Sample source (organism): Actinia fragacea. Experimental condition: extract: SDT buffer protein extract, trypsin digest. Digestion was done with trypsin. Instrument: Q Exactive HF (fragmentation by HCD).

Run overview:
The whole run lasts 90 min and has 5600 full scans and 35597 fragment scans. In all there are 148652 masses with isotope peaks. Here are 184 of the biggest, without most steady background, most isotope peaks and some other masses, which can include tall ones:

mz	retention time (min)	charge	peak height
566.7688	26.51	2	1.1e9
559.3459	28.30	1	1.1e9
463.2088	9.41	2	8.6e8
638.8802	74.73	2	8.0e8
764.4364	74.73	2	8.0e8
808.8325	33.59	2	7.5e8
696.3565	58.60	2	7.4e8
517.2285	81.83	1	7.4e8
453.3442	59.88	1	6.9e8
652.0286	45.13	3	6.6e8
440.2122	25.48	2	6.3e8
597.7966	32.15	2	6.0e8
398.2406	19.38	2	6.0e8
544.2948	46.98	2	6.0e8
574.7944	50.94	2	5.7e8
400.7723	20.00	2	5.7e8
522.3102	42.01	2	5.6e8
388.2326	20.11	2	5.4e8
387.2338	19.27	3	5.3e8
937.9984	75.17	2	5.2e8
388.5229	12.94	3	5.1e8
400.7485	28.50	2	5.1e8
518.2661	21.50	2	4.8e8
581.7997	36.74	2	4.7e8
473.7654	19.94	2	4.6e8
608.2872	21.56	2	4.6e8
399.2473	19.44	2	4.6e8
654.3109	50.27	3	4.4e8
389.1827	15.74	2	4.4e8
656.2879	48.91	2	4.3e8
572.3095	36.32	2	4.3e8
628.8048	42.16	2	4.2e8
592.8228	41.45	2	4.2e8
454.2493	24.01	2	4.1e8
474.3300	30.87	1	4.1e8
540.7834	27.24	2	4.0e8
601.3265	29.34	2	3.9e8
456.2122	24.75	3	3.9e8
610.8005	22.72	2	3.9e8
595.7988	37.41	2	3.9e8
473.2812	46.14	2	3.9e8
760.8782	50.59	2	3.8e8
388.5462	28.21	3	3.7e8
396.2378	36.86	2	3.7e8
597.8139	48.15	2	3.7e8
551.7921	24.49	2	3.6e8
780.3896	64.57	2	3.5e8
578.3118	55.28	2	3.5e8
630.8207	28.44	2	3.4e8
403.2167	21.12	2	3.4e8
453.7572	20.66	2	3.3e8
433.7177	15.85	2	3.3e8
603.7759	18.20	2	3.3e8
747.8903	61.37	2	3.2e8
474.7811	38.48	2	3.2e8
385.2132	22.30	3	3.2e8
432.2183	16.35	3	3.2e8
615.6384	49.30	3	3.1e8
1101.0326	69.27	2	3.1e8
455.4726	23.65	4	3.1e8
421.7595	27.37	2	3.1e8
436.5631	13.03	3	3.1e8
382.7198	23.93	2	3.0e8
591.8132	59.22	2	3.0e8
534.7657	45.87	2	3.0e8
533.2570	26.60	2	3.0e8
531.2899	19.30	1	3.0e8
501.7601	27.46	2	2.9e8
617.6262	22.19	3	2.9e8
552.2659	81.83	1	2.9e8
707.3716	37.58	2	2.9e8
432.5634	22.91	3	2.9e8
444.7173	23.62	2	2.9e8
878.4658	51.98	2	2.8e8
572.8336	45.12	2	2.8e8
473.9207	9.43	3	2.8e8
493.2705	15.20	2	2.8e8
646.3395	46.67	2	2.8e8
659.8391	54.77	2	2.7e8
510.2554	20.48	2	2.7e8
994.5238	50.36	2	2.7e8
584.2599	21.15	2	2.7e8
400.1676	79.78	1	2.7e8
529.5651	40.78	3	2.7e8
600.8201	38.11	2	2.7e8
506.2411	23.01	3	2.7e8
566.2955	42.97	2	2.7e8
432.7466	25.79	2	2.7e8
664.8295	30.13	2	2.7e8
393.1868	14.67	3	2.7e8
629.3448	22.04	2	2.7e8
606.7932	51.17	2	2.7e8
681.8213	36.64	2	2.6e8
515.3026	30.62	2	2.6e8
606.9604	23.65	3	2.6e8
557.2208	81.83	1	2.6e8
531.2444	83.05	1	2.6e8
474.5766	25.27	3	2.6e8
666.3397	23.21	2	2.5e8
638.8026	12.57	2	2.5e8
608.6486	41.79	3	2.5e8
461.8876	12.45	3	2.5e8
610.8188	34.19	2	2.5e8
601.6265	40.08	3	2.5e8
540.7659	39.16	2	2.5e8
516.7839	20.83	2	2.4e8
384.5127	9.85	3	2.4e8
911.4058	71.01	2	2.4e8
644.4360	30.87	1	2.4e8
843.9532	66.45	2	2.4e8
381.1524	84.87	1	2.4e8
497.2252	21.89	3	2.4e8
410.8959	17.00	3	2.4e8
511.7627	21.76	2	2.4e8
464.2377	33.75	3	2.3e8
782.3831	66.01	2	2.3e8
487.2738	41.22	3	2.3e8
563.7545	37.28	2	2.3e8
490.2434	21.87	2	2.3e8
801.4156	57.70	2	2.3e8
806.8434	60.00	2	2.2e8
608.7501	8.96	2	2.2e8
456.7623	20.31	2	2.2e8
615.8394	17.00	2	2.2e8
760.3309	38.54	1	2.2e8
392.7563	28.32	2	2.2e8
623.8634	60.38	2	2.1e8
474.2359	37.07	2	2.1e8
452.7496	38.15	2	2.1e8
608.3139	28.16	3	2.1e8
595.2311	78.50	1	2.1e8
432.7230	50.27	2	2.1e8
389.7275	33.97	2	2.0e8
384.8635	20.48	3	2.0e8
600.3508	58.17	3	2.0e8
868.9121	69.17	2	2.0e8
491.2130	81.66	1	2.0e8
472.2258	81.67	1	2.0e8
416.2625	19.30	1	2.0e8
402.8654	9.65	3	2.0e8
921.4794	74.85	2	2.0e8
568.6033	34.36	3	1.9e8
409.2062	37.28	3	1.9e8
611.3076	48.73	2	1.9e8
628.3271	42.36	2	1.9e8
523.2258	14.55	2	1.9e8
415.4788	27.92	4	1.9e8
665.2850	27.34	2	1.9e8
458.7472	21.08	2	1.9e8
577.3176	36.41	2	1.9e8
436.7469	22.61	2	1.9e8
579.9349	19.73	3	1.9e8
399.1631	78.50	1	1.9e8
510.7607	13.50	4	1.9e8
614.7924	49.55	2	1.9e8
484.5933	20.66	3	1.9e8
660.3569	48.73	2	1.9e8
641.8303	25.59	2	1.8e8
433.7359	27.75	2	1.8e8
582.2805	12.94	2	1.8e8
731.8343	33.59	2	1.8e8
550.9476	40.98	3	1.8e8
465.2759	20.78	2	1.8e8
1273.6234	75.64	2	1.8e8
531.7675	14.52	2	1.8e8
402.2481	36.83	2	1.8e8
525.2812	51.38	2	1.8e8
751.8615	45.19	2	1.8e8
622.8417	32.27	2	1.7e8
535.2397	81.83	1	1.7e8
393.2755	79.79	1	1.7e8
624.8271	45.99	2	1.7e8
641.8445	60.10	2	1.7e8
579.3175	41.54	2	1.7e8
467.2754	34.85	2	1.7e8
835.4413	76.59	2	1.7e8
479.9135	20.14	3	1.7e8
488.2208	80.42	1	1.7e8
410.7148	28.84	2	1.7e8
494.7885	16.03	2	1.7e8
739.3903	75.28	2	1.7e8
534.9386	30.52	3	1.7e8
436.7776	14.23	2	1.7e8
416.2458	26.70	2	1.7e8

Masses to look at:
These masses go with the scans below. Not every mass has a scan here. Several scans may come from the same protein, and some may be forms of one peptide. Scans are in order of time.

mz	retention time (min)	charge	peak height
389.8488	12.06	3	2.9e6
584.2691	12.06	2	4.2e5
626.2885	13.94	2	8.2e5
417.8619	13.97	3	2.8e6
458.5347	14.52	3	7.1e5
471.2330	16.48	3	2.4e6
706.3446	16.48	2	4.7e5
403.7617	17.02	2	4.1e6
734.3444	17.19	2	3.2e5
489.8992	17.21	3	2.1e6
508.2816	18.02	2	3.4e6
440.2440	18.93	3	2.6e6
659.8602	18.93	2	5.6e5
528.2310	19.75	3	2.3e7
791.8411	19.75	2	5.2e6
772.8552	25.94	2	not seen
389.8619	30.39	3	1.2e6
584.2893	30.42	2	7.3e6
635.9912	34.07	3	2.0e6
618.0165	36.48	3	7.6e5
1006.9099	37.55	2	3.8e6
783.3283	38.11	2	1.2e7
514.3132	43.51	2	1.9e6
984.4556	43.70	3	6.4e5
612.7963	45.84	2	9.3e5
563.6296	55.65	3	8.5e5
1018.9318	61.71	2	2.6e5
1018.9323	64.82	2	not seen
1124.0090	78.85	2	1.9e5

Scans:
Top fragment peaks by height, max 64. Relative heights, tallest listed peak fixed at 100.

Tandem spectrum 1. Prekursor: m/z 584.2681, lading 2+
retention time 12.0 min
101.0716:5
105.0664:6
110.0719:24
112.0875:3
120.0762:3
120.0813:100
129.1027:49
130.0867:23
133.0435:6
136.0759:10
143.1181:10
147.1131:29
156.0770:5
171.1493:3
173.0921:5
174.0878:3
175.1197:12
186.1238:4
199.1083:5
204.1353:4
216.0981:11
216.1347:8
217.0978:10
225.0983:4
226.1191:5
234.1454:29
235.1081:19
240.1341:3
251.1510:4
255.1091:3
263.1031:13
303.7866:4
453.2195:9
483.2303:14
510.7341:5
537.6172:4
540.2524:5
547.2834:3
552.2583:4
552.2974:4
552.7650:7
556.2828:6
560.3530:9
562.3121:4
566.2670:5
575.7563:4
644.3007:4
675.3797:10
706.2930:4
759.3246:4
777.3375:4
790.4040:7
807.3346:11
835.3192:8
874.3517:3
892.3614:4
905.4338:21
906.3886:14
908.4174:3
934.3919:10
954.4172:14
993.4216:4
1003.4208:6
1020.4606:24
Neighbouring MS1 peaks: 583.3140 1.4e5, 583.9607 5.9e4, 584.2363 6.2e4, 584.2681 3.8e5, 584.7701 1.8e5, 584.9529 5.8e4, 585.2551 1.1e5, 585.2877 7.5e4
Labelled peaks: 112.0875 is imm R-NH3, 120.0813 is imm F, 129.1027 is y1-H2O, 130.0867 is y1-NH3, 147.1131 is y1, 216.1347 is y2-H2O, 234.1454 is y2, 235.1081 is a2, 263.1031 is b2, 453.2195 is y8^2, 510.7341 is y9^2, 560.3530 is y5, 575.7563 is p-NH3^2, 675.3797 is y6, 790.4040 is y7, 835.3192 is b7, 905.4338 is y8, 934.3919 is b8, 1003.4208 is b9-H2O, 1020.4606 is y9
Candidates:
1. FDDDDRAVSK	99%

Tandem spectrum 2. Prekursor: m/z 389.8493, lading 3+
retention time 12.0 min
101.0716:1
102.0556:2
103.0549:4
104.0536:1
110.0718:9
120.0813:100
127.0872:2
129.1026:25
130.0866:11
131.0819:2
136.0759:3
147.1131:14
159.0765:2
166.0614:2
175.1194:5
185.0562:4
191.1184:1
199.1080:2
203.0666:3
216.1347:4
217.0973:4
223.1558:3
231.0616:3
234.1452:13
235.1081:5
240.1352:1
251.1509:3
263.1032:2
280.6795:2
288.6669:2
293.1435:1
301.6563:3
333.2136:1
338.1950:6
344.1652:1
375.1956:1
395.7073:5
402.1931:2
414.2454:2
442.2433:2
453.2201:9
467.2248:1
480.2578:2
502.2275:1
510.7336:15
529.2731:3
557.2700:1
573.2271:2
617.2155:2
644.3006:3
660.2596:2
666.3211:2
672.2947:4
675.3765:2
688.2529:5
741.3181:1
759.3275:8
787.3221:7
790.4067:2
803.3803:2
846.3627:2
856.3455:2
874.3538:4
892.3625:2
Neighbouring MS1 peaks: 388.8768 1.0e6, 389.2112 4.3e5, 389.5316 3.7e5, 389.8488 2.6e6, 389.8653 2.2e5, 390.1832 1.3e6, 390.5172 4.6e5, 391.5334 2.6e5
Same neutral mass as scan 1, in a different charge state and at about the same time. Shared peaks include that scan's b2, y1, y2, y6, y7, y8^2 and y9^2.
Labelled peaks: 120.0813 is imm F, 129.1026 is y1-H2O, 130.0866 is y1-NH3, 147.1131 is y1, 203.0666 is internal DD-CO, 216.1347 is y2-H2O, 231.0616 is internal DD, 234.1452 is y2, 235.1081 is a2, 263.1032 is b2, 280.6795 is y5^2, 333.2136 is y3, 338.1950 is y6^2, 395.7073 is y7^2, 414.2454 is internal RAVS, 442.2433 is internal DRAV, 453.2201 is y8^2, 510.7336 is y9^2, 675.3765 is y6, 790.4067 is y7
Candidates:
1. FDDDDRAVSK	99%

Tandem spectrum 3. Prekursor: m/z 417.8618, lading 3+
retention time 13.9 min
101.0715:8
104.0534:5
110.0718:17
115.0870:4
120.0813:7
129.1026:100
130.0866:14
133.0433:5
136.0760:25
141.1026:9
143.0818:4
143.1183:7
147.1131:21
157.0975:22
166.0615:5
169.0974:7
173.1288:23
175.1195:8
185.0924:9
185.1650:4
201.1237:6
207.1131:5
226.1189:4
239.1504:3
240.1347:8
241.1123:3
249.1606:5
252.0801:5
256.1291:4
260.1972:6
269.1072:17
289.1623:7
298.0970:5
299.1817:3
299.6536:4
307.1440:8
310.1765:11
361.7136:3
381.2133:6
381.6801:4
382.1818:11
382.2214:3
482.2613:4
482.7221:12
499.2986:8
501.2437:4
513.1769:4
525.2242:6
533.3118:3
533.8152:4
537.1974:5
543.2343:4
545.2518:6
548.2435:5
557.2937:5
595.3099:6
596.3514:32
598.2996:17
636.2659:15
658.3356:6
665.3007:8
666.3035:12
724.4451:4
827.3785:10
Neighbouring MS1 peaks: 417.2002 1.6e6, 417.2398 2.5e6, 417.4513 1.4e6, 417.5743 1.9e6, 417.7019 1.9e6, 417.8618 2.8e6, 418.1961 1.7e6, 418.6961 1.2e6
Labelled peaks: 104.0534 is imm M, 110.0718 is imm H, 129.1026 is a2, 130.0866 is y1-NH3, 136.0760 is imm Y, 147.1131 is y1, 157.0975 is b2, 241.1123 is internal MH-CO, 269.1072 is internal MH, 310.1765 is y2, 381.2133 is y3, 482.2613 is y4, 482.7221 is y8^2, 513.1769 is internal MHED, 548.2435 is y9^2, 827.3785 is y7
Candidates:
1. GVMHEDTTAYK	99%

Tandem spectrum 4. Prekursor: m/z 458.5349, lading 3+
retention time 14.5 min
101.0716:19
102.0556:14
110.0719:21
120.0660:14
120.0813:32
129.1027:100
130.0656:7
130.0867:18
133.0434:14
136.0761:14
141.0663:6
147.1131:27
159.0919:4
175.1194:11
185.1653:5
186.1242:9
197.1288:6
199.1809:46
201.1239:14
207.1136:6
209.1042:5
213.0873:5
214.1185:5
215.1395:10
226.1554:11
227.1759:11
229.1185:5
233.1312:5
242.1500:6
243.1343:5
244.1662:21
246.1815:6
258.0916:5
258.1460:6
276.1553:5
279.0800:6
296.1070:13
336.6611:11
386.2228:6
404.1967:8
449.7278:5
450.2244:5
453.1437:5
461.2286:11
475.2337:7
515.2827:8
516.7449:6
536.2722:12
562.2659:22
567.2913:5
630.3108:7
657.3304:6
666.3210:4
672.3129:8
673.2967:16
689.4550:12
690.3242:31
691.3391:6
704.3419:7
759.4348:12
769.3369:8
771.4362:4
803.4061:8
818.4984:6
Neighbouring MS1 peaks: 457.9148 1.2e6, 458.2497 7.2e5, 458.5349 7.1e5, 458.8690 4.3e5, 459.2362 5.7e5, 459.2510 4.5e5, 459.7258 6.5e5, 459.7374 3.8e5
Labelled peaks: 102.0556 is imm E, 129.1027 is y1-H2O, 130.0656 is y2-NH3^2, 130.0867 is y1-NH3, 133.0434 is a1, 136.0761 is imm Y, 147.1131 is y1, 258.1460 is y2-H2O, 276.1553 is y2, 296.1070 is a2, 453.1437 is b3, 461.2286 is y7^2, 516.7449 is y8-H2O^2, 536.2722 is y4
Candidates:
1. C[Carbamidomethyl]YEPC[Carbamidomethyl]KPYEK	90%

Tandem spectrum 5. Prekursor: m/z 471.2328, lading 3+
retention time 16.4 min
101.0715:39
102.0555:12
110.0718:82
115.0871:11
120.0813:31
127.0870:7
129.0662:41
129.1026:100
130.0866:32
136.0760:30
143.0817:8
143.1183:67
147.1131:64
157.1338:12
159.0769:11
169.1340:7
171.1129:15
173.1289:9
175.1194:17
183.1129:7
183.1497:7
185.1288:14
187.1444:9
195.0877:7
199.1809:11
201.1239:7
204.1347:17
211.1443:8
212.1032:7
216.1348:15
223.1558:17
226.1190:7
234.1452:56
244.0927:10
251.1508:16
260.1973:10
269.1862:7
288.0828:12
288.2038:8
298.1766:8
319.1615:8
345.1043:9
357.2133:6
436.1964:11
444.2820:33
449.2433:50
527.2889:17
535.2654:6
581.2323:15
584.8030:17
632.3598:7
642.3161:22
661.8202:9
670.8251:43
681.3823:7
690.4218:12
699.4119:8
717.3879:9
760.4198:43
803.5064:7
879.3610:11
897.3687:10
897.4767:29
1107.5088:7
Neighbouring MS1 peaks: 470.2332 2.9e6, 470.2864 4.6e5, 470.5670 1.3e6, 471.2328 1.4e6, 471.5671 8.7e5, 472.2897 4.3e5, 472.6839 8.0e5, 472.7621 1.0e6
Labelled peaks: 101.0715 is a2, 110.0718 is imm H, 129.0662 is b2, 129.1026 is y1-H2O, 130.0866 is y1-NH3, 147.1131 is y1, 159.0769 is internal AS, 173.1289 is internal LS-CO, 183.1129 is internal LS-H2O, 183.1497 is internal PL-CO, 195.0877 is internal HG, 201.1239 is internal LS, 211.1443 is internal PL, 216.1348 is y2-H2O, 234.1452 is y2, 244.0927 is b3, 288.0828 is internal GDD, 298.1766 is internal PLS, 345.1043 is internal GDDG, 444.2820 is y4, 449.2433 is y9^2, 527.2889 is y11^2, 584.8030 is y12^2, 632.3598 is y6, 642.3161 is y13^2, 661.8202 is y14-H2O^2, 670.8251 is y14^2, 760.4198 is y8, 897.4767 is y9
Candidates:
1. AGDDGVHGASTPLSK	99%

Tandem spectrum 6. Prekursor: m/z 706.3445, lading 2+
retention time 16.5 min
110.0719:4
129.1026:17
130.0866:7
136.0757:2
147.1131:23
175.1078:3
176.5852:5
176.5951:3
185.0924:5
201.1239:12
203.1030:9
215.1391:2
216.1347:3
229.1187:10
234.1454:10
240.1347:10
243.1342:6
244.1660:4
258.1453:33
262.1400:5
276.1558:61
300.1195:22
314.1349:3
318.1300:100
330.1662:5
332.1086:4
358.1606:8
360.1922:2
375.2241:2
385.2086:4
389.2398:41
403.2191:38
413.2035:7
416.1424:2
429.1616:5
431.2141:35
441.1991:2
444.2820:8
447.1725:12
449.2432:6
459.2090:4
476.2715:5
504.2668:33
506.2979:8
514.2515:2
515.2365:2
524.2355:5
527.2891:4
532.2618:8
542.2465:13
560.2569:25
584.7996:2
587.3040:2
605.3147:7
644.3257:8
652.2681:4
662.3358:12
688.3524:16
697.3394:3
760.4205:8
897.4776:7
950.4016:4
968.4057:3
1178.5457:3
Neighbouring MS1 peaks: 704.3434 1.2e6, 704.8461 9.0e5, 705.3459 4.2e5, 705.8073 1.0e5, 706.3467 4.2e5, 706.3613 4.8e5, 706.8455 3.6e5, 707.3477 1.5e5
The same neutral mass as scan 5, at another charge and at about the same time. The peaks in common include scan 5's y1, y2, y4, y8, y9, y9^2, y11^2 and y12^2.
Labelled peaks: 110.0719 is imm H, 129.1026 is y1-H2O, 130.0866 is y1-NH3, 147.1131 is y1, 216.1347 is y2-H2O, 234.1454 is y2, 416.1424 is b5, 444.2820 is y4, 449.2432 is y9^2, 527.2891 is y11^2, 584.7996 is y12^2, 652.2681 is b7, 697.3394 is p-H2O^2, 760.4205 is y8, 897.4776 is y9, 950.4016 is b11-H2O, 968.4057 is b11, 1178.5457 is b13
Candidates:
1. AGDDGVHGASTPLSK	90%

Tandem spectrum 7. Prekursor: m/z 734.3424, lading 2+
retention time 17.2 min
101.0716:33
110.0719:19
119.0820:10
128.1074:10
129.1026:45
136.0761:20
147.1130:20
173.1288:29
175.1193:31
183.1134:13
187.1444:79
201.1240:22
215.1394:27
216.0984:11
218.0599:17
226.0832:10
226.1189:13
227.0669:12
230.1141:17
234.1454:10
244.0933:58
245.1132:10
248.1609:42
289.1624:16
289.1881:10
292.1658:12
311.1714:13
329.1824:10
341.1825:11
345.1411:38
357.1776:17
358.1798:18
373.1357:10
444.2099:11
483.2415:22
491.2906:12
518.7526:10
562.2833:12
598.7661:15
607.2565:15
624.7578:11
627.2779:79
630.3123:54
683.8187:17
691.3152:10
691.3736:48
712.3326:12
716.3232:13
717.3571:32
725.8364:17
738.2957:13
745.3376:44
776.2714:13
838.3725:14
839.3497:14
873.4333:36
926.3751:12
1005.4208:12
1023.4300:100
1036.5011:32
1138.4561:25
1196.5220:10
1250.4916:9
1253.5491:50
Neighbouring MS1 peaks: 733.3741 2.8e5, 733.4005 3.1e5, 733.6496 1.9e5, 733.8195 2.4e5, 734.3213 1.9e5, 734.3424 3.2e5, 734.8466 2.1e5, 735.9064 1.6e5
Labelled peaks: 110.0719 is imm H, 136.0761 is imm Y, 175.1193 is y1, 187.1444 is a2, 215.1394 is b2, 289.1624 is y2, 483.2415 is y4, 518.7526 is y8^2, 598.7661 is y9^2, 627.2779 is y10^2, 630.3123 is y5, 683.8187 is y11^2, 725.8364 is p-NH3^2, 745.3376 is y6, 838.3725 is b7, 873.4333 is y7, 1036.5011 is y8, 1196.5220 is y9, 1253.5491 is y10
Candidates:
1. TLGC[Carbamidomethyl]YKDFGHNR	99%

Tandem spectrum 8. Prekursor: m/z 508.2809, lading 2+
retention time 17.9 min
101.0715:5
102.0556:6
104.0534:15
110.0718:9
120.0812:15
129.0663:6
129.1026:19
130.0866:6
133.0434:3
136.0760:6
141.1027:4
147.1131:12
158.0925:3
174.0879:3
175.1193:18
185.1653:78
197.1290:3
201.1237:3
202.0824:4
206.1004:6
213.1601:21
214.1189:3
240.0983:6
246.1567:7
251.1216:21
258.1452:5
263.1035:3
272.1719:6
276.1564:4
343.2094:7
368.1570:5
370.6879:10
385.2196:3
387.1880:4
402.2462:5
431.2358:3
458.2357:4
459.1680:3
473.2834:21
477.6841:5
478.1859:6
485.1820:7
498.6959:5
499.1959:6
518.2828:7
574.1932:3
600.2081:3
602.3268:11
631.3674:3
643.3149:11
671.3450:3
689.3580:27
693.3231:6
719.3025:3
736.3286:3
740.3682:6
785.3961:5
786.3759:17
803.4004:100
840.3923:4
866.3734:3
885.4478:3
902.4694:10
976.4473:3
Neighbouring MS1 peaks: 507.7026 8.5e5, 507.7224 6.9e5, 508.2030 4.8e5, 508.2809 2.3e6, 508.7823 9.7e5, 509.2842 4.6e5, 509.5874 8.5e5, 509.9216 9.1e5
Labelled peaks: 102.0556 is imm E, 158.0925 is y1-NH3, 174.0879 is internal NS-CO, 175.1193 is y1, 185.1653 is a2, 202.0824 is internal NS, 213.1601 is b2, 214.1189 is internal VN, 385.2196 is y3-NH3, 402.2462 is y3, 473.2834 is y4, 602.3268 is y5, 671.3450 is y6-H2O, 689.3580 is y6, 785.3961 is y7-H2O, 786.3759 is y7-NH3, 803.4004 is y7, 885.4478 is y8-NH3, 902.4694 is y8
Candidates:
1. LVNSEANLR	99%

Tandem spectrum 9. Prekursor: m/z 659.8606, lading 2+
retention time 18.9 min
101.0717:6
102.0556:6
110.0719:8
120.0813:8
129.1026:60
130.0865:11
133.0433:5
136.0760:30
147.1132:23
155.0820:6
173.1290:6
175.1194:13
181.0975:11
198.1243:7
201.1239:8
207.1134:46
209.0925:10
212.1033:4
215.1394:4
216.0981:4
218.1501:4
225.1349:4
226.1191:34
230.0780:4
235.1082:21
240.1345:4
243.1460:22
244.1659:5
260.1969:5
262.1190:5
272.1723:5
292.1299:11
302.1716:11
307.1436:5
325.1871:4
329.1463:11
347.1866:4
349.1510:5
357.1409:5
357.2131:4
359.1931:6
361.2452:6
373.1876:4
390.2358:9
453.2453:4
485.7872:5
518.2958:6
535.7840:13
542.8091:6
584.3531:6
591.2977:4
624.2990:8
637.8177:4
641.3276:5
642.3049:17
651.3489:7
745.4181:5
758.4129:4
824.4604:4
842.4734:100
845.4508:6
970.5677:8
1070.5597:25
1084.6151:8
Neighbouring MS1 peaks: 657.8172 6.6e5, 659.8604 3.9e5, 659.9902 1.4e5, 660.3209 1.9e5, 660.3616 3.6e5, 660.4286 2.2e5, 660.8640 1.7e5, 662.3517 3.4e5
Labelled peaks: 101.0717 is imm Q, 120.0813 is imm F, 129.1026 is y1-H2O, 130.0865 is y1-NH3, 147.1132 is y1, 207.1134 is a2, 235.1082 is b2, 325.1871 is internal PNI, 349.1510 is b3, 390.2358 is y4, 453.2453 is internal PNIQ, 485.7872 is y9^2, 518.2958 is y5, 542.8091 is y10^2, 651.3489 is p-NH3^2, 745.4181 is y7, 824.4604 is y8-H2O, 842.4734 is y8, 970.5677 is y9, 1084.6151 is y10
Candidates:
1. SFNKPNIQSGVK	99%

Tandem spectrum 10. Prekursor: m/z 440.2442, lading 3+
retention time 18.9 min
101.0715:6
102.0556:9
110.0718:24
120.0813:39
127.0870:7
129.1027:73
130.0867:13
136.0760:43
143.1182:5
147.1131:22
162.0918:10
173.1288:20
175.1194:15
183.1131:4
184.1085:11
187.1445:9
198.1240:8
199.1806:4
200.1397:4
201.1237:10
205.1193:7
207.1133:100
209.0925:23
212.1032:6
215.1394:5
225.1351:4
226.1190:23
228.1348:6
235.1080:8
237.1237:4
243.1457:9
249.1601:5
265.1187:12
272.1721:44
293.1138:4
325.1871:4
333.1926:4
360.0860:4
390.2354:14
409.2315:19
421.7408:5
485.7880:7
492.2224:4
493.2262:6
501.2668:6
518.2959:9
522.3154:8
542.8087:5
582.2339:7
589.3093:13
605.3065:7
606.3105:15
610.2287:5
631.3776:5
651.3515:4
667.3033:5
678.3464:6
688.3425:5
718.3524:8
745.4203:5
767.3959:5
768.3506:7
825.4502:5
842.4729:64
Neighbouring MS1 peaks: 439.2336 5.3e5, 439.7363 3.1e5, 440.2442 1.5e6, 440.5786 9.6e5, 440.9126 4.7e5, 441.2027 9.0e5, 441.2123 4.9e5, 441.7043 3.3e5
The same neutral mass as scan 9, at another charge and at about the same time. Shared peaks include scan 9's b2, y1, y4, y5, y7, y8, y9^2 and y10^2.
Labelled peaks: 101.0715 is imm Q, 120.0813 is imm F, 129.1027 is y1-H2O, 130.0867 is y1-NH3, 147.1131 is y1, 207.1133 is a2, 235.1080 is b2, 325.1871 is internal PNI, 390.2354 is y4, 421.7408 is y8^2, 485.7880 is y9^2, 501.2668 is y5-NH3, 518.2959 is y5, 542.8087 is y10^2, 631.3776 is y6, 688.3425 is b6, 745.4203 is y7, 825.4502 is y8-NH3, 842.4729 is y8
Candidates:
1. SFNKPNIQSGVK	99%

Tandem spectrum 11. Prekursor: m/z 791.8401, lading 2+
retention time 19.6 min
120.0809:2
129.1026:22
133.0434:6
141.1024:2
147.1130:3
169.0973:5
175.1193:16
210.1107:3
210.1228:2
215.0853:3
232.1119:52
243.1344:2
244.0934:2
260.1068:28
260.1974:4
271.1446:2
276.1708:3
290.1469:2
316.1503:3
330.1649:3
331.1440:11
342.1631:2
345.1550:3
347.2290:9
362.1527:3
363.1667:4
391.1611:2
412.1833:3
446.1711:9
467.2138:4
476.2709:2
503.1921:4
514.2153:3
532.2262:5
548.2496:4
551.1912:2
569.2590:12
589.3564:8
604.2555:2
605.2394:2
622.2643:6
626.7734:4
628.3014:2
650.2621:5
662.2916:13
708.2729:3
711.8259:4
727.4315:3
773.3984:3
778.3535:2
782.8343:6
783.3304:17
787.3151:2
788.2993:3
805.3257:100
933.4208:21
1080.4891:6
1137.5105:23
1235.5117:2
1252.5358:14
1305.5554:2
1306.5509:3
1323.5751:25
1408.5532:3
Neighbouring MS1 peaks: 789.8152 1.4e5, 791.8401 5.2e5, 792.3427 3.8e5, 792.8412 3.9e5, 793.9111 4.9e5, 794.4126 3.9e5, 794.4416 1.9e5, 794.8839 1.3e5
Labelled peaks: 120.0809 is imm F, 133.0434 is a1, 175.1193 is y1, 232.1119 is a2, 244.0934 is internal ADG, 260.1068 is b2, 276.1708 is internal FK, 290.1469 is y2, 331.1440 is b3, 391.1611 is internal ADGF, 446.1711 is b4, 467.2138 is y8^2, 503.1921 is b5, 569.2590 is y10^2, 622.2643 is a6, 626.7734 is y11^2, 650.2621 is b6, 662.2916 is y12^2, 708.2729 is y6, 711.8259 is y13^2, 778.3535 is b7, 782.8343 is p-H2O^2, 783.3304 is p-NH3^2, 787.3151 is y7-H2O, 788.2993 is y7-NH3, 805.3257 is y7, 933.4208 is y8, 1080.4891 is y9, 1137.5105 is y10, 1235.5117 is y11-NH3, 1252.5358 is y11, 1305.5554 is y12-H2O, 1306.5509 is y12-NH3, 1323.5751 is y12, 1408.5532 is b13
Candidates:
1. C[Carbamidomethyl]VADGFKPC[Carbamidomethyl]GNSDR	99%

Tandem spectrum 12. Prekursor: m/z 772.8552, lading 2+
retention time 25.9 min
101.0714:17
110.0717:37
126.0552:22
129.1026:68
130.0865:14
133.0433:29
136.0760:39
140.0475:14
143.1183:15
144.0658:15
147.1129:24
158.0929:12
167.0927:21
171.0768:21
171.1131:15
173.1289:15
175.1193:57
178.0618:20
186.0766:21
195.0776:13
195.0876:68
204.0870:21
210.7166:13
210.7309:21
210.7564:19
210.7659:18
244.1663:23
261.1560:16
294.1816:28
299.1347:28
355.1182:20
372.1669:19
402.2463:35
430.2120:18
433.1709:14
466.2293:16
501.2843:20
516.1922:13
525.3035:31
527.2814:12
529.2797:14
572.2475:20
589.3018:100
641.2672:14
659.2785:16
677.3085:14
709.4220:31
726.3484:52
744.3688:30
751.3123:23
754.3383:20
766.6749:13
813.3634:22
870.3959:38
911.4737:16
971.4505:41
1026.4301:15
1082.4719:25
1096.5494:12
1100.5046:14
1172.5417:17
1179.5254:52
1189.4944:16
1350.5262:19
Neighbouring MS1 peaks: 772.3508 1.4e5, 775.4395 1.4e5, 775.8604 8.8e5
Labelled peaks: 101.0714 is a2, 129.1026 is y1-H2O, 130.0865 is y1-NH3, 136.0760 is imm Y, 147.1129 is y1, 294.1816 is y2, 299.1347 is b4-H2O, 433.1709 is internal PYGD, 466.2293 is y4, 726.3484 is y6, 813.3634 is y7, 870.3959 is y8, 971.4505 is y9, 1082.4719 is y10-NH3
Candidates:
1. GASTQQTGSPYGDFK selected as M+1	85%
2. GASTQQ[Deamidated]TGSPYGDFK	10%

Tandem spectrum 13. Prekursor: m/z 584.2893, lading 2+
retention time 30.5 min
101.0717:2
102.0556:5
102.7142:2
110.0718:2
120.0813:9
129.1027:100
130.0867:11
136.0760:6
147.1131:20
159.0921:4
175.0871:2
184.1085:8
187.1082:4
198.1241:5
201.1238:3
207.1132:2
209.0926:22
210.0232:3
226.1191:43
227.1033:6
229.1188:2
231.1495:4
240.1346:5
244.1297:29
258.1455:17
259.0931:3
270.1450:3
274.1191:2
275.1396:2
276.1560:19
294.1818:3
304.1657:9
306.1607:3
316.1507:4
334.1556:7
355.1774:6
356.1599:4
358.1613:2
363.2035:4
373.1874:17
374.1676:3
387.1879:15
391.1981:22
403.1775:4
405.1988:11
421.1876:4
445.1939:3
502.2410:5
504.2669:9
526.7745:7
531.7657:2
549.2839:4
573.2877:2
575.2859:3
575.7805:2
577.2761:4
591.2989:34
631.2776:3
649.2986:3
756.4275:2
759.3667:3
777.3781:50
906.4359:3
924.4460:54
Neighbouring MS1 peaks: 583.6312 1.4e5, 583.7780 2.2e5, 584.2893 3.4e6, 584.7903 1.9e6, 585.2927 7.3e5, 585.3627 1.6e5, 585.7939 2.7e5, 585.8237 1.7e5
Labelled peaks: 102.0556 is imm E, 120.0813 is imm F, 129.1027 is y1-H2O, 130.0867 is y1-NH3, 147.1131 is y1, 159.0921 is imm W, 187.1082 is internal SV, 201.1238 is internal VE-CO, 226.1191 is b2-H2O, 227.1033 is b2-NH3, 229.1188 is internal VE, 244.1297 is b2, 258.1455 is y2-H2O, 259.0931 is internal EE, 274.1191 is internal WS, 276.1560 is y2, 306.1607 is internal FW-CO, 316.1507 is internal SVE, 334.1556 is internal FW, 358.1613 is internal VEE, 363.2035 is a3, 373.1874 is b3-H2O, 374.1676 is b3-NH3, 387.1879 is y3-H2O, 391.1981 is b3, 403.1775 is internal FWS-H2O, 405.1988 is y3, 421.1876 is internal FWS, 445.1939 is internal SVEE, 504.2669 is y4, 526.7745 is y8^2, 549.2839 is a4, 573.2877 is y5-H2O, 575.2859 is p-H2O^2, 575.7805 is p-NH3^2, 577.2761 is b4, 591.2989 is y5, 759.3667 is y6-H2O, 777.3781 is y6, 906.4359 is y7-H2O, 924.4460 is y7
Candidates:
1. DKFWSVEEK	99%

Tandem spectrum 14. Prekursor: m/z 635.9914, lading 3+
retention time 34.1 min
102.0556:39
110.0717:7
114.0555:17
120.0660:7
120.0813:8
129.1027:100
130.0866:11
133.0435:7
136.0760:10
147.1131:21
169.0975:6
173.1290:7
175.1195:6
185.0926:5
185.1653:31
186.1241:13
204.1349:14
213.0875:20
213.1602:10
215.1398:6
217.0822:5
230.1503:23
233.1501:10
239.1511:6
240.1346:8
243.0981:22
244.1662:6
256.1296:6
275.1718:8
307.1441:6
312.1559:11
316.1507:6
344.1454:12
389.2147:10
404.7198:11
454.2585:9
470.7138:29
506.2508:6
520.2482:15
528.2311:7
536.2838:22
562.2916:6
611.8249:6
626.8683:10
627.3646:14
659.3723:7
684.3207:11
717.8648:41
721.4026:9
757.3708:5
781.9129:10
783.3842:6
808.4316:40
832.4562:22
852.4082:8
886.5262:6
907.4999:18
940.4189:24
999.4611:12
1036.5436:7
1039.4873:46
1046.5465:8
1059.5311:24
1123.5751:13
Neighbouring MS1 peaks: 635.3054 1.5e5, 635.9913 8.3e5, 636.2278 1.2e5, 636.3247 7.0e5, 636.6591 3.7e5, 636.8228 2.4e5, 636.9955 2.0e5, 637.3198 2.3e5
Labelled peaks: no assignments
Candidates: unidentified

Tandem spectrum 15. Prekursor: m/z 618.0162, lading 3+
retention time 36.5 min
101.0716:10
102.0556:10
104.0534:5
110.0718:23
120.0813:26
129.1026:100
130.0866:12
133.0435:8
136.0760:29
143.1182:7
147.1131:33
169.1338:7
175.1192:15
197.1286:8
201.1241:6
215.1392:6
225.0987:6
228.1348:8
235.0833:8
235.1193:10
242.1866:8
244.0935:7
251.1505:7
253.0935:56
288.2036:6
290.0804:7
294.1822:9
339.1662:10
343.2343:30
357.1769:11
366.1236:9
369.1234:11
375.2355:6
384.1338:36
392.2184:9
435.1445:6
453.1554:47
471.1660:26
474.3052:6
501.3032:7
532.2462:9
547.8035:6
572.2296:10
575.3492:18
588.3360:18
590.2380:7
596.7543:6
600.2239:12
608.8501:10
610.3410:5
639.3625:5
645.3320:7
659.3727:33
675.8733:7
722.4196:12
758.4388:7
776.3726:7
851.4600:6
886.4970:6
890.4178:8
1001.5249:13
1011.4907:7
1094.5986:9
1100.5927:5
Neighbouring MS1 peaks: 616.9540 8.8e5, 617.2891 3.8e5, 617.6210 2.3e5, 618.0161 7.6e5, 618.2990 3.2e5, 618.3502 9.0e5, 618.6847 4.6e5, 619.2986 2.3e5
Labelled peaks: 110.0718 is imm H, 129.1026 is y1-H2O, 130.0866 is y1-NH3, 136.0760 is imm Y, 147.1131 is y1, 228.1348 is internal GAV, 242.1866 is b2, 244.0935 is internal DGA, 343.2343 is y3, 501.3032 is y5, 547.8035 is b10^2, 588.3360 is y6, 639.3625 is b5, 659.3727 is y7, 675.8733 is y14^2, 758.4388 is y8, 886.4970 is y10, 1001.5249 is y11, 1094.5986 is b10, 1100.5927 is y12
Candidates:
1. LKYPHLVDGAVASSAPVK	99%

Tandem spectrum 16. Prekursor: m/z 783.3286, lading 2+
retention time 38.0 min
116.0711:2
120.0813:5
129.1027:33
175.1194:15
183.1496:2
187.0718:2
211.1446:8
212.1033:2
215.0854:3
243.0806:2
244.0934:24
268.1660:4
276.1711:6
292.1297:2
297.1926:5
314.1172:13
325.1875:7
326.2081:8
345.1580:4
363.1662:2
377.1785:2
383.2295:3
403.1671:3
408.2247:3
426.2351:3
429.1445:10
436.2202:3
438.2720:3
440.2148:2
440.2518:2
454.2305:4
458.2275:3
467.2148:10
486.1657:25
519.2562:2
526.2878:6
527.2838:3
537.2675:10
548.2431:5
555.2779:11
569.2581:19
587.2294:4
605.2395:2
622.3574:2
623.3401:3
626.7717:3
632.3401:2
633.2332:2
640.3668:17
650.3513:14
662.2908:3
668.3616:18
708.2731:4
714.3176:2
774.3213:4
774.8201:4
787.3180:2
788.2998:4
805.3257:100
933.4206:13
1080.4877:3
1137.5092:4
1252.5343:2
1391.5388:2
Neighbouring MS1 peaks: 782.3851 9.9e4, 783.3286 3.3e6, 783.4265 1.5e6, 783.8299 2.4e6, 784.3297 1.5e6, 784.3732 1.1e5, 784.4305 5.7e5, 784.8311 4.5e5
Compared with scan 11, the neutral mass is about 17.02 Da lighter. The peaks in common include that scan's y8, y8^2, y9, y10, y10^2, y11, y11^2 and y12^2. Moved by the same mass: scan 11's b2 to 243.0806, b3 to 314.1172, b4 to 429.1445, b5 to 486.1657, b6 to 633.2332.
Labelled peaks: 120.0813 is imm F, 175.1194 is y1, 187.0718 is internal AD, 215.0854 is a2, 243.0806 is b2, 244.0934 is internal ADG, 276.1711 is internal FK, 314.1172 is b3, 377.1785 is y3, 403.1671 is y7^2, 429.1445 is b4, 467.2148 is y8^2, 486.1657 is b5, 548.2431 is y5, 569.2581 is y10^2, 605.2395 is a6, 626.7717 is y11^2, 633.2332 is b6, 662.2908 is y12^2, 708.2731 is y6, 774.3213 is p-H2O^2, 774.8201 is p-NH3^2, 787.3180 is y7-H2O, 788.2998 is y7-NH3, 805.3257 is y7, 933.4206 is y8, 1080.4877 is y9, 1137.5092 is y10, 1252.5343 is y11, 1391.5388 is b13
Candidates:
1. C[Pyro-carbamidomethyl]VADGFKPC[Carbamidomethyl]GNSDR	75%
2. another sequence or form	25%

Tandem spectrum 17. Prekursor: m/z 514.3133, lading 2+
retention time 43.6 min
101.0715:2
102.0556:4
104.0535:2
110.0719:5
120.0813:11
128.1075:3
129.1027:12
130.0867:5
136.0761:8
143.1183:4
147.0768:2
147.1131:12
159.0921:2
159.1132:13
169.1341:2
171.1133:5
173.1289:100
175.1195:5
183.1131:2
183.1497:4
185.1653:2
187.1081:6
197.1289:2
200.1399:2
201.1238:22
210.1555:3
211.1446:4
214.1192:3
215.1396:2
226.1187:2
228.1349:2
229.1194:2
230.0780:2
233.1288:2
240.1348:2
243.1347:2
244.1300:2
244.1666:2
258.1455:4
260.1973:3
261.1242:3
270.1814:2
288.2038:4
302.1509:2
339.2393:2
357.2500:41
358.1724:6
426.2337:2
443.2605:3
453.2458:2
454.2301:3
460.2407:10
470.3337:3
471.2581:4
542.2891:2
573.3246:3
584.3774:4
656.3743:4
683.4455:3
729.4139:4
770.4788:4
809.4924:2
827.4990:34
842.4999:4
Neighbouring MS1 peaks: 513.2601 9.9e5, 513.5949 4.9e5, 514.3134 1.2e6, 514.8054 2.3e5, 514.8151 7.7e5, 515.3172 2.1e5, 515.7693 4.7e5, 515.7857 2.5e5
Labelled peaks: 129.1027 is y1-H2O, 130.0867 is y1-NH3, 143.1183 is internal LG-CO, 147.1131 is y1, 159.1132 is internal SV-CO, 171.1133 is internal LG, 173.1289 is a2, 183.1131 is b2-H2O, 183.1497 is internal IP-CO, 187.1081 is internal SV, 200.1399 is internal NI-CO, 201.1238 is b2, 211.1446 is internal IP, 214.1192 is internal VN, 226.1187 is internal GSV-H2O, 228.1349 is internal NI, 240.1348 is b3-H2O, 244.1300 is internal GSV, 258.1455 is b3, 260.1973 is y2, 339.2393 is y3-H2O, 357.2500 is y3, 358.1724 is internal GSVN, 426.2337 is b5-H2O, 470.3337 is y4, 584.3774 is y5, 683.4455 is y6, 770.4788 is y7, 809.4924 is y8-H2O, 827.4990 is y8
Candidates:
1. SLGSVNIPLK	99%

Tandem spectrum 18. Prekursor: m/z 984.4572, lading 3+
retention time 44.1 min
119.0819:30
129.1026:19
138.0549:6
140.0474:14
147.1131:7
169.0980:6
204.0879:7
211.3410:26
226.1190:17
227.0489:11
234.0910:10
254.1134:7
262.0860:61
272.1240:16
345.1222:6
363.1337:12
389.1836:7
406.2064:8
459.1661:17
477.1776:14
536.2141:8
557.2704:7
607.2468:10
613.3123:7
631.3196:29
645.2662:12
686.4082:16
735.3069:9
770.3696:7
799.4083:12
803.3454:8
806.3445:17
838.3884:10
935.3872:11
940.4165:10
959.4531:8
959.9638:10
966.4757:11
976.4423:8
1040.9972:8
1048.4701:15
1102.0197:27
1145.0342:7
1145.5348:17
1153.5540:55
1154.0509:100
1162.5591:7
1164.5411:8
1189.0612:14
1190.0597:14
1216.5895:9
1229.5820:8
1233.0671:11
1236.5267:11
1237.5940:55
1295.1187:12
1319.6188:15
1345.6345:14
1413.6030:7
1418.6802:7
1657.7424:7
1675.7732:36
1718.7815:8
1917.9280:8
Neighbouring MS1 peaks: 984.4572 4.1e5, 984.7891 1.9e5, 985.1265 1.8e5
Labelled peaks: 129.1026 is y1-H2O, 147.1131 is y1, 976.4423 is y19^2, 1102.0197 is y22^2, 1145.5348 is y23^2, 1189.0612 is y24^2, 1216.5895 is y12, 1345.6345 is y13, 1418.6802 is y29^2
Candidates:
1. GGTGTISSSPGPAYGSVEEPHEFGSGSLSAK selected as M+1	80%
2. another sequence or form	20%

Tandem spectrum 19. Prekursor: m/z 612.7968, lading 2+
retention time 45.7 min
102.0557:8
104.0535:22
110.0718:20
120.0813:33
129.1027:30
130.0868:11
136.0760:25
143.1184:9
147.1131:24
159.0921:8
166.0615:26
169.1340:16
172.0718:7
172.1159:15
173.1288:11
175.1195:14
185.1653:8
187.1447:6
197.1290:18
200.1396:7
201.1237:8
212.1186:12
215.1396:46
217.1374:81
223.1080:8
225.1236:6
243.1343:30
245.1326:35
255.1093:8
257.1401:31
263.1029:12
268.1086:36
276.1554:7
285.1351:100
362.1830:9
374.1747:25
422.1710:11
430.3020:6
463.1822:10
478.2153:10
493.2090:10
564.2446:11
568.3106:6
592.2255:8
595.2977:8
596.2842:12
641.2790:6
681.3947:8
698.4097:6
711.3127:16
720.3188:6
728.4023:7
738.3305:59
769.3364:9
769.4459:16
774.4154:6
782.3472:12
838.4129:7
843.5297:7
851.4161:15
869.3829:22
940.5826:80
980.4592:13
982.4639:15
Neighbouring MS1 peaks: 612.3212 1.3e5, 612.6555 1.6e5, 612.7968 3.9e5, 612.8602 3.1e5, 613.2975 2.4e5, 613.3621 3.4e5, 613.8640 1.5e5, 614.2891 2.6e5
Labelled peaks: 102.0557 is imm E, 104.0535 is imm M, 129.1027 is y1-H2O, 130.0868 is y1-NH3, 136.0760 is imm Y, 147.1131 is y1, 217.1374 is a2, 245.1326 is b2, 276.1554 is y2, 374.1747 is b3, 463.1822 is internal PYSD, 478.2153 is y4, 592.2255 is internal PYSDE, 641.2790 is y5, 720.3188 is y6-H2O, 738.3305 is y6, 851.4161 is y7, 980.4592 is y8
Candidates:
1. MLELPYSDEK	99%

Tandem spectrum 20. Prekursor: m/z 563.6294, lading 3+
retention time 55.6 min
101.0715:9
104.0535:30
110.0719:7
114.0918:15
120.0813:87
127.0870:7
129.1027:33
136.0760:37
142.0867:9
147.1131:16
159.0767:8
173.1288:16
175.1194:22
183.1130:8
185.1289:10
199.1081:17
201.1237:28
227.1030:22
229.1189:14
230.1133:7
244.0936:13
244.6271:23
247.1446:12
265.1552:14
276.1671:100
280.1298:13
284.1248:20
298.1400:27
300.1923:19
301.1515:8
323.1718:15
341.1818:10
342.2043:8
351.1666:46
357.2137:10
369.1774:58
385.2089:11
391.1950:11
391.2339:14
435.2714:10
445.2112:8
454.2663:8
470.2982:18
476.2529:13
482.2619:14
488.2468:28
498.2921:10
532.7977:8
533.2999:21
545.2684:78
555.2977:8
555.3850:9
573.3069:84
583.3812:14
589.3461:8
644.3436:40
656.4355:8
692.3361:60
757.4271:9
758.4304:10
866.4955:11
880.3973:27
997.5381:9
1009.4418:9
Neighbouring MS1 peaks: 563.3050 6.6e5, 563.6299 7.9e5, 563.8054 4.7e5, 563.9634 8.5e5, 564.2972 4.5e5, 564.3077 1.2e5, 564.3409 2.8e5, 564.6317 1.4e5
Labelled peaks: 104.0535 is imm M, 120.0813 is imm F, 175.1194 is y1, 244.6271 is y4^2, 276.1671 is y2, 284.1248 is internal PEG, 342.2043 is internal DLI, 357.2137 is b3, 391.1950 is y3, 470.2982 is b4, 488.2468 is y4, 545.2684 is y5, 555.3850 is a5, 583.3812 is b5, 692.3361 is y6, 866.4955 is b8, 880.3973 is y8, 997.5381 is b9, 1009.4418 is y9
Candidates:
1. IKDLIPEGMFGPDTR	99%

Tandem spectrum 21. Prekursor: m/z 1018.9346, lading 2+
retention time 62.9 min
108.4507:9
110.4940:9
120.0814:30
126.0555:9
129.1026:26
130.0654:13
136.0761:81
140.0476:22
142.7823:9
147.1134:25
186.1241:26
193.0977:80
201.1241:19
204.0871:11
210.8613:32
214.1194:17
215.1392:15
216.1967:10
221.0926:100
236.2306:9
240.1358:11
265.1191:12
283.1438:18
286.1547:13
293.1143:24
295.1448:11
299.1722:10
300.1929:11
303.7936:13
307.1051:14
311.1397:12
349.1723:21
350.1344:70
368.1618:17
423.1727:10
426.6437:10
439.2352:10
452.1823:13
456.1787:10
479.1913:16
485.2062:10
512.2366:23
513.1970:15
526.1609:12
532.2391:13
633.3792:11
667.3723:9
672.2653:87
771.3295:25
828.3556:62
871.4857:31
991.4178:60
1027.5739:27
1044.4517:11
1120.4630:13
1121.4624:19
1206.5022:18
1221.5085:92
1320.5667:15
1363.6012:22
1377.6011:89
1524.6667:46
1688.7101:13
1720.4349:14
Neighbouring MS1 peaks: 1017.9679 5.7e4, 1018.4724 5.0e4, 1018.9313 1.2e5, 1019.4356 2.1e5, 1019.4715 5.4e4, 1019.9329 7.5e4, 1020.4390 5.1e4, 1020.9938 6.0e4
Labelled peaks: 120.0814 is imm F, 129.1026 is y1-H2O, 136.0761 is imm Y, 147.1134 is y1, 193.0977 is a2, 221.0926 is b2, 265.1191 is internal YE-CO, 283.1438 is internal YF-CO, 293.1143 is internal YE, 311.1397 is internal YF, 349.1723 is y3, 350.1344 is b3, 368.1618 is internal YFG, 423.1727 is internal VC[Carbamidomethyl]Y, 456.1787 is internal YEY, 485.2062 is a4, 512.2366 is y4, 513.1970 is b4, 526.1609 is internal C[Carbamidomethyl]YSD, 672.2653 is y5, 771.3295 is y6, 828.3556 is y7, 991.4178 is y8, 1221.5085 is y10, 1320.5667 is y11, 1377.6011 is y12, 1524.6667 is y13, 1688.7101 is b14
Candidates:
1. GYEYFGVSE[Methyl]YGVC[Carbamidomethyl]YSDK	55%
2. another sequence or form	45%

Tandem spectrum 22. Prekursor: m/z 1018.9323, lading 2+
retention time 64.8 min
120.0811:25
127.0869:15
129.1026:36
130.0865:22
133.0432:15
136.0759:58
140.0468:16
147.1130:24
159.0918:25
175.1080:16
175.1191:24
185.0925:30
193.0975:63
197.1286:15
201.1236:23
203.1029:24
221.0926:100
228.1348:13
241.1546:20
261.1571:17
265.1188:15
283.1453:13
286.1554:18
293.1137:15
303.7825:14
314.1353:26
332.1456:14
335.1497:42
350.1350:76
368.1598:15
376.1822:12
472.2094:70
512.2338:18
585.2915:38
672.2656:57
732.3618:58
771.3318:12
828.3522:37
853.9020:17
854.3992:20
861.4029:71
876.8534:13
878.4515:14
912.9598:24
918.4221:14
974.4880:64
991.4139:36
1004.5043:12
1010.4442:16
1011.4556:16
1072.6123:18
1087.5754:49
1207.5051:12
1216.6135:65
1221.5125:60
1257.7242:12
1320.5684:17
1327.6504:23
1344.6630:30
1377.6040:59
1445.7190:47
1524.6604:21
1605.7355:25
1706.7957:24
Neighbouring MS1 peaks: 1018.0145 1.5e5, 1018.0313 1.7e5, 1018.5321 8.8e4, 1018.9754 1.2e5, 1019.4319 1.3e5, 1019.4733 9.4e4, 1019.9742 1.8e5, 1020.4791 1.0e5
Labelled peaks: 120.0811 is imm F, 129.1026 is y1-H2O, 130.0865 is y1-NH3, 133.0432 is imm C(cam), 136.0759 is imm Y, 147.1130 is y1, 193.0975 is a2, 221.0926 is b2, 332.1456 is y3-NH3, 350.1350 is b3, 368.1598 is internal YFG, 512.2338 is y4, 672.2656 is y5, 771.3318 is y6, 828.3522 is y7, 991.4139 is y8, 1221.5125 is y10, 1320.5684 is y11, 1377.6040 is y12, 1524.6604 is y13
Candidates:
1. GYEYFGVSE[Methyl]YGVC[Carbamidomethyl]YSDK	90%

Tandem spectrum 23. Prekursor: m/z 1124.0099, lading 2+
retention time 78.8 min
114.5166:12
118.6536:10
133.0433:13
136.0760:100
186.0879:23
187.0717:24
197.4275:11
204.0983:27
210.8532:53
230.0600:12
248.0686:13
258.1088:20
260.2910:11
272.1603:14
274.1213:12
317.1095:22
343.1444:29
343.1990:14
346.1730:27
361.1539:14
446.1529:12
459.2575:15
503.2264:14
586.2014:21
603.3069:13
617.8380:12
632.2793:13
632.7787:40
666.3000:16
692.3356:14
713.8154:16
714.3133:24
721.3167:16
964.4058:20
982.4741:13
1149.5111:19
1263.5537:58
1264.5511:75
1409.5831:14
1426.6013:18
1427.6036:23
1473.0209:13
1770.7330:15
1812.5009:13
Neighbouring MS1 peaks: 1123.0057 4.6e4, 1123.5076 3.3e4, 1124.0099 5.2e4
Labelled peaks: no assignments
Candidates: unidentified

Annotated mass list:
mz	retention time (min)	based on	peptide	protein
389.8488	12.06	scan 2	FDDDDRAVSK	Cholinesterase 1-like (A0A6P8H151)
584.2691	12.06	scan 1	FDDDDRAVSK	Cholinesterase 1-like (A0A6P8H151)
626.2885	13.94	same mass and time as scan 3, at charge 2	GVMHEDTTAYK	Cholinesterase 1-like (A0A6P8H151)
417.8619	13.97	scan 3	GVMHEDTTAYK	Cholinesterase 1-like (A0A6P8H151)
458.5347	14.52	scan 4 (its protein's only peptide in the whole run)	C[Carbamidomethyl]YEPC[Carbamidomethyl]KPYEK	Uncharacterized protein LOC116287487 isoform X1 (A0A6P8H3J9) (rests on one peptide)
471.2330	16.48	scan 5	AGDDGVHGASTPLSK	Ragulator complex protein LAMTOR1 (A0A6P8HHC1)
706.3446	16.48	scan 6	AGDDGVHGASTPLSK	Ragulator complex protein LAMTOR1 (A0A6P8HHC1)
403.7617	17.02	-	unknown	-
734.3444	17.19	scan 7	TLGC[Carbamidomethyl]YKDFGHNR	Uncharacterized protein LOC116288606 (A0A6P8H717)
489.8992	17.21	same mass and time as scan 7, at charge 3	TLGC[Carbamidomethyl]YKDFGHNR	Uncharacterized protein LOC116288606 (A0A6P8H717)
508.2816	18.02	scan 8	LVNSEANLR	Pleckstrin homology domain-containing family F member 2-like (A0A6P8ISZ8)
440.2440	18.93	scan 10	SFNKPNIQSGVK	Serine protease K12H4.7 (A0A6P8IMR1)
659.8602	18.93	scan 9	SFNKPNIQSGVK	Serine protease K12H4.7 (A0A6P8IMR1)
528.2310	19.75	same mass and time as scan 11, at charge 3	C[Carbamidomethyl]VADGFKPC[Carbamidomethyl]GNSDR	Uncharacterized protein LOC116288606 (A0A6P8H717)
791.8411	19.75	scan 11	C[Carbamidomethyl]VADGFKPC[Carbamidomethyl]GNSDR	Uncharacterized protein LOC116288606 (A0A6P8H717)
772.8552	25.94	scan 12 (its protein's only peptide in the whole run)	GASTQQTGSPYGDFK selected as M+1	Uncharacterized protein LOC116298030 (A0A6P8IAI0) (rests on one peptide)
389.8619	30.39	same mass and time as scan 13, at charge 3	DKFWSVEEK	Drebrin-like protein B (A0A6P8I2N6)
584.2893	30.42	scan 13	DKFWSVEEK	Drebrin-like protein B (A0A6P8I2N6)
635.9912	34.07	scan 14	unknown	-
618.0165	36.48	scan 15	LKYPHLVDGAVASSAPVK	Serine protease K12H4.7 (A0A6P8IMR1)
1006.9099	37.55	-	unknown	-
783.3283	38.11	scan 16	C[Pyro-carbamidomethyl]VADGFKPC[Carbamidomethyl]GNSDR (uncertain)	Uncharacterized protein LOC116288606 (A0A6P8H717), if the peptide is right
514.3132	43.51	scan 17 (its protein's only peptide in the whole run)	SLGSVNIPLK	Myoferlin-like (A0A6P8ISL3) (rests on one peptide)
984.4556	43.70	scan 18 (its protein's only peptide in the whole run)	GGTGTISSSPGPAYGSVEEPHEFGSGSLSAK selected as M+1 (uncertain)	Uncharacterized protein LOC116298030 (A0A6P8IAI0), if the peptide is right (rests on one peptide)
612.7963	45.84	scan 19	MLELPYSDEK	Leukocyte elastase inhibitor-like (A0A6P8HXD8)
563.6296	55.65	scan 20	IKDLIPEGMFGPDTR	Leukocyte elastase inhibitor-like (A0A6P8HXD8)
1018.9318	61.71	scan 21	GYEYFGVSE[Methyl]YGVC[Carbamidomethyl]YSDK (uncertain)	Uncharacterized protein LOC116288606 (A0A6P8H717), if the peptide is right
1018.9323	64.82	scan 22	GYEYFGVSE[Methyl]YGVC[Carbamidomethyl]YSDK	Uncharacterized protein LOC116288606 (A0A6P8H717)
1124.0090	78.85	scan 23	unknown	-

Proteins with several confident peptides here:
- Scans 1, 2 and 3: 2 peptides of Cholinesterase 1-like (LOC116287580, A0A6P8H151, Actinia tenebrosa). These scans cover residues 450-460 and 475-484 of its 574 residues.
- Scans 7, 11 and 22: 3 peptides of Uncharacterized protein LOC116288606 (LOC116288606, A0A6P8H717, Actinia tenebrosa). These scans cover residues 36-47, 124-137 and 347-363 of its 412 residues. Scans 16 and 21 may belong here too.
- Scans 9, 10 and 15: 2 peptides of Serine protease K12H4.7 (LOC116303022, A0A6P8IMR1, Actinia tenebrosa). These scans cover residues 186-203 and 405-416 of its 496 residues.
- Scans 19 and 20: 2 peptides of Leukocyte elastase inhibitor-like (LOC116293968, A0A6P8HXD8, Actinia tenebrosa). These scans cover residues 185-199 and 257-266 of its 418 residues.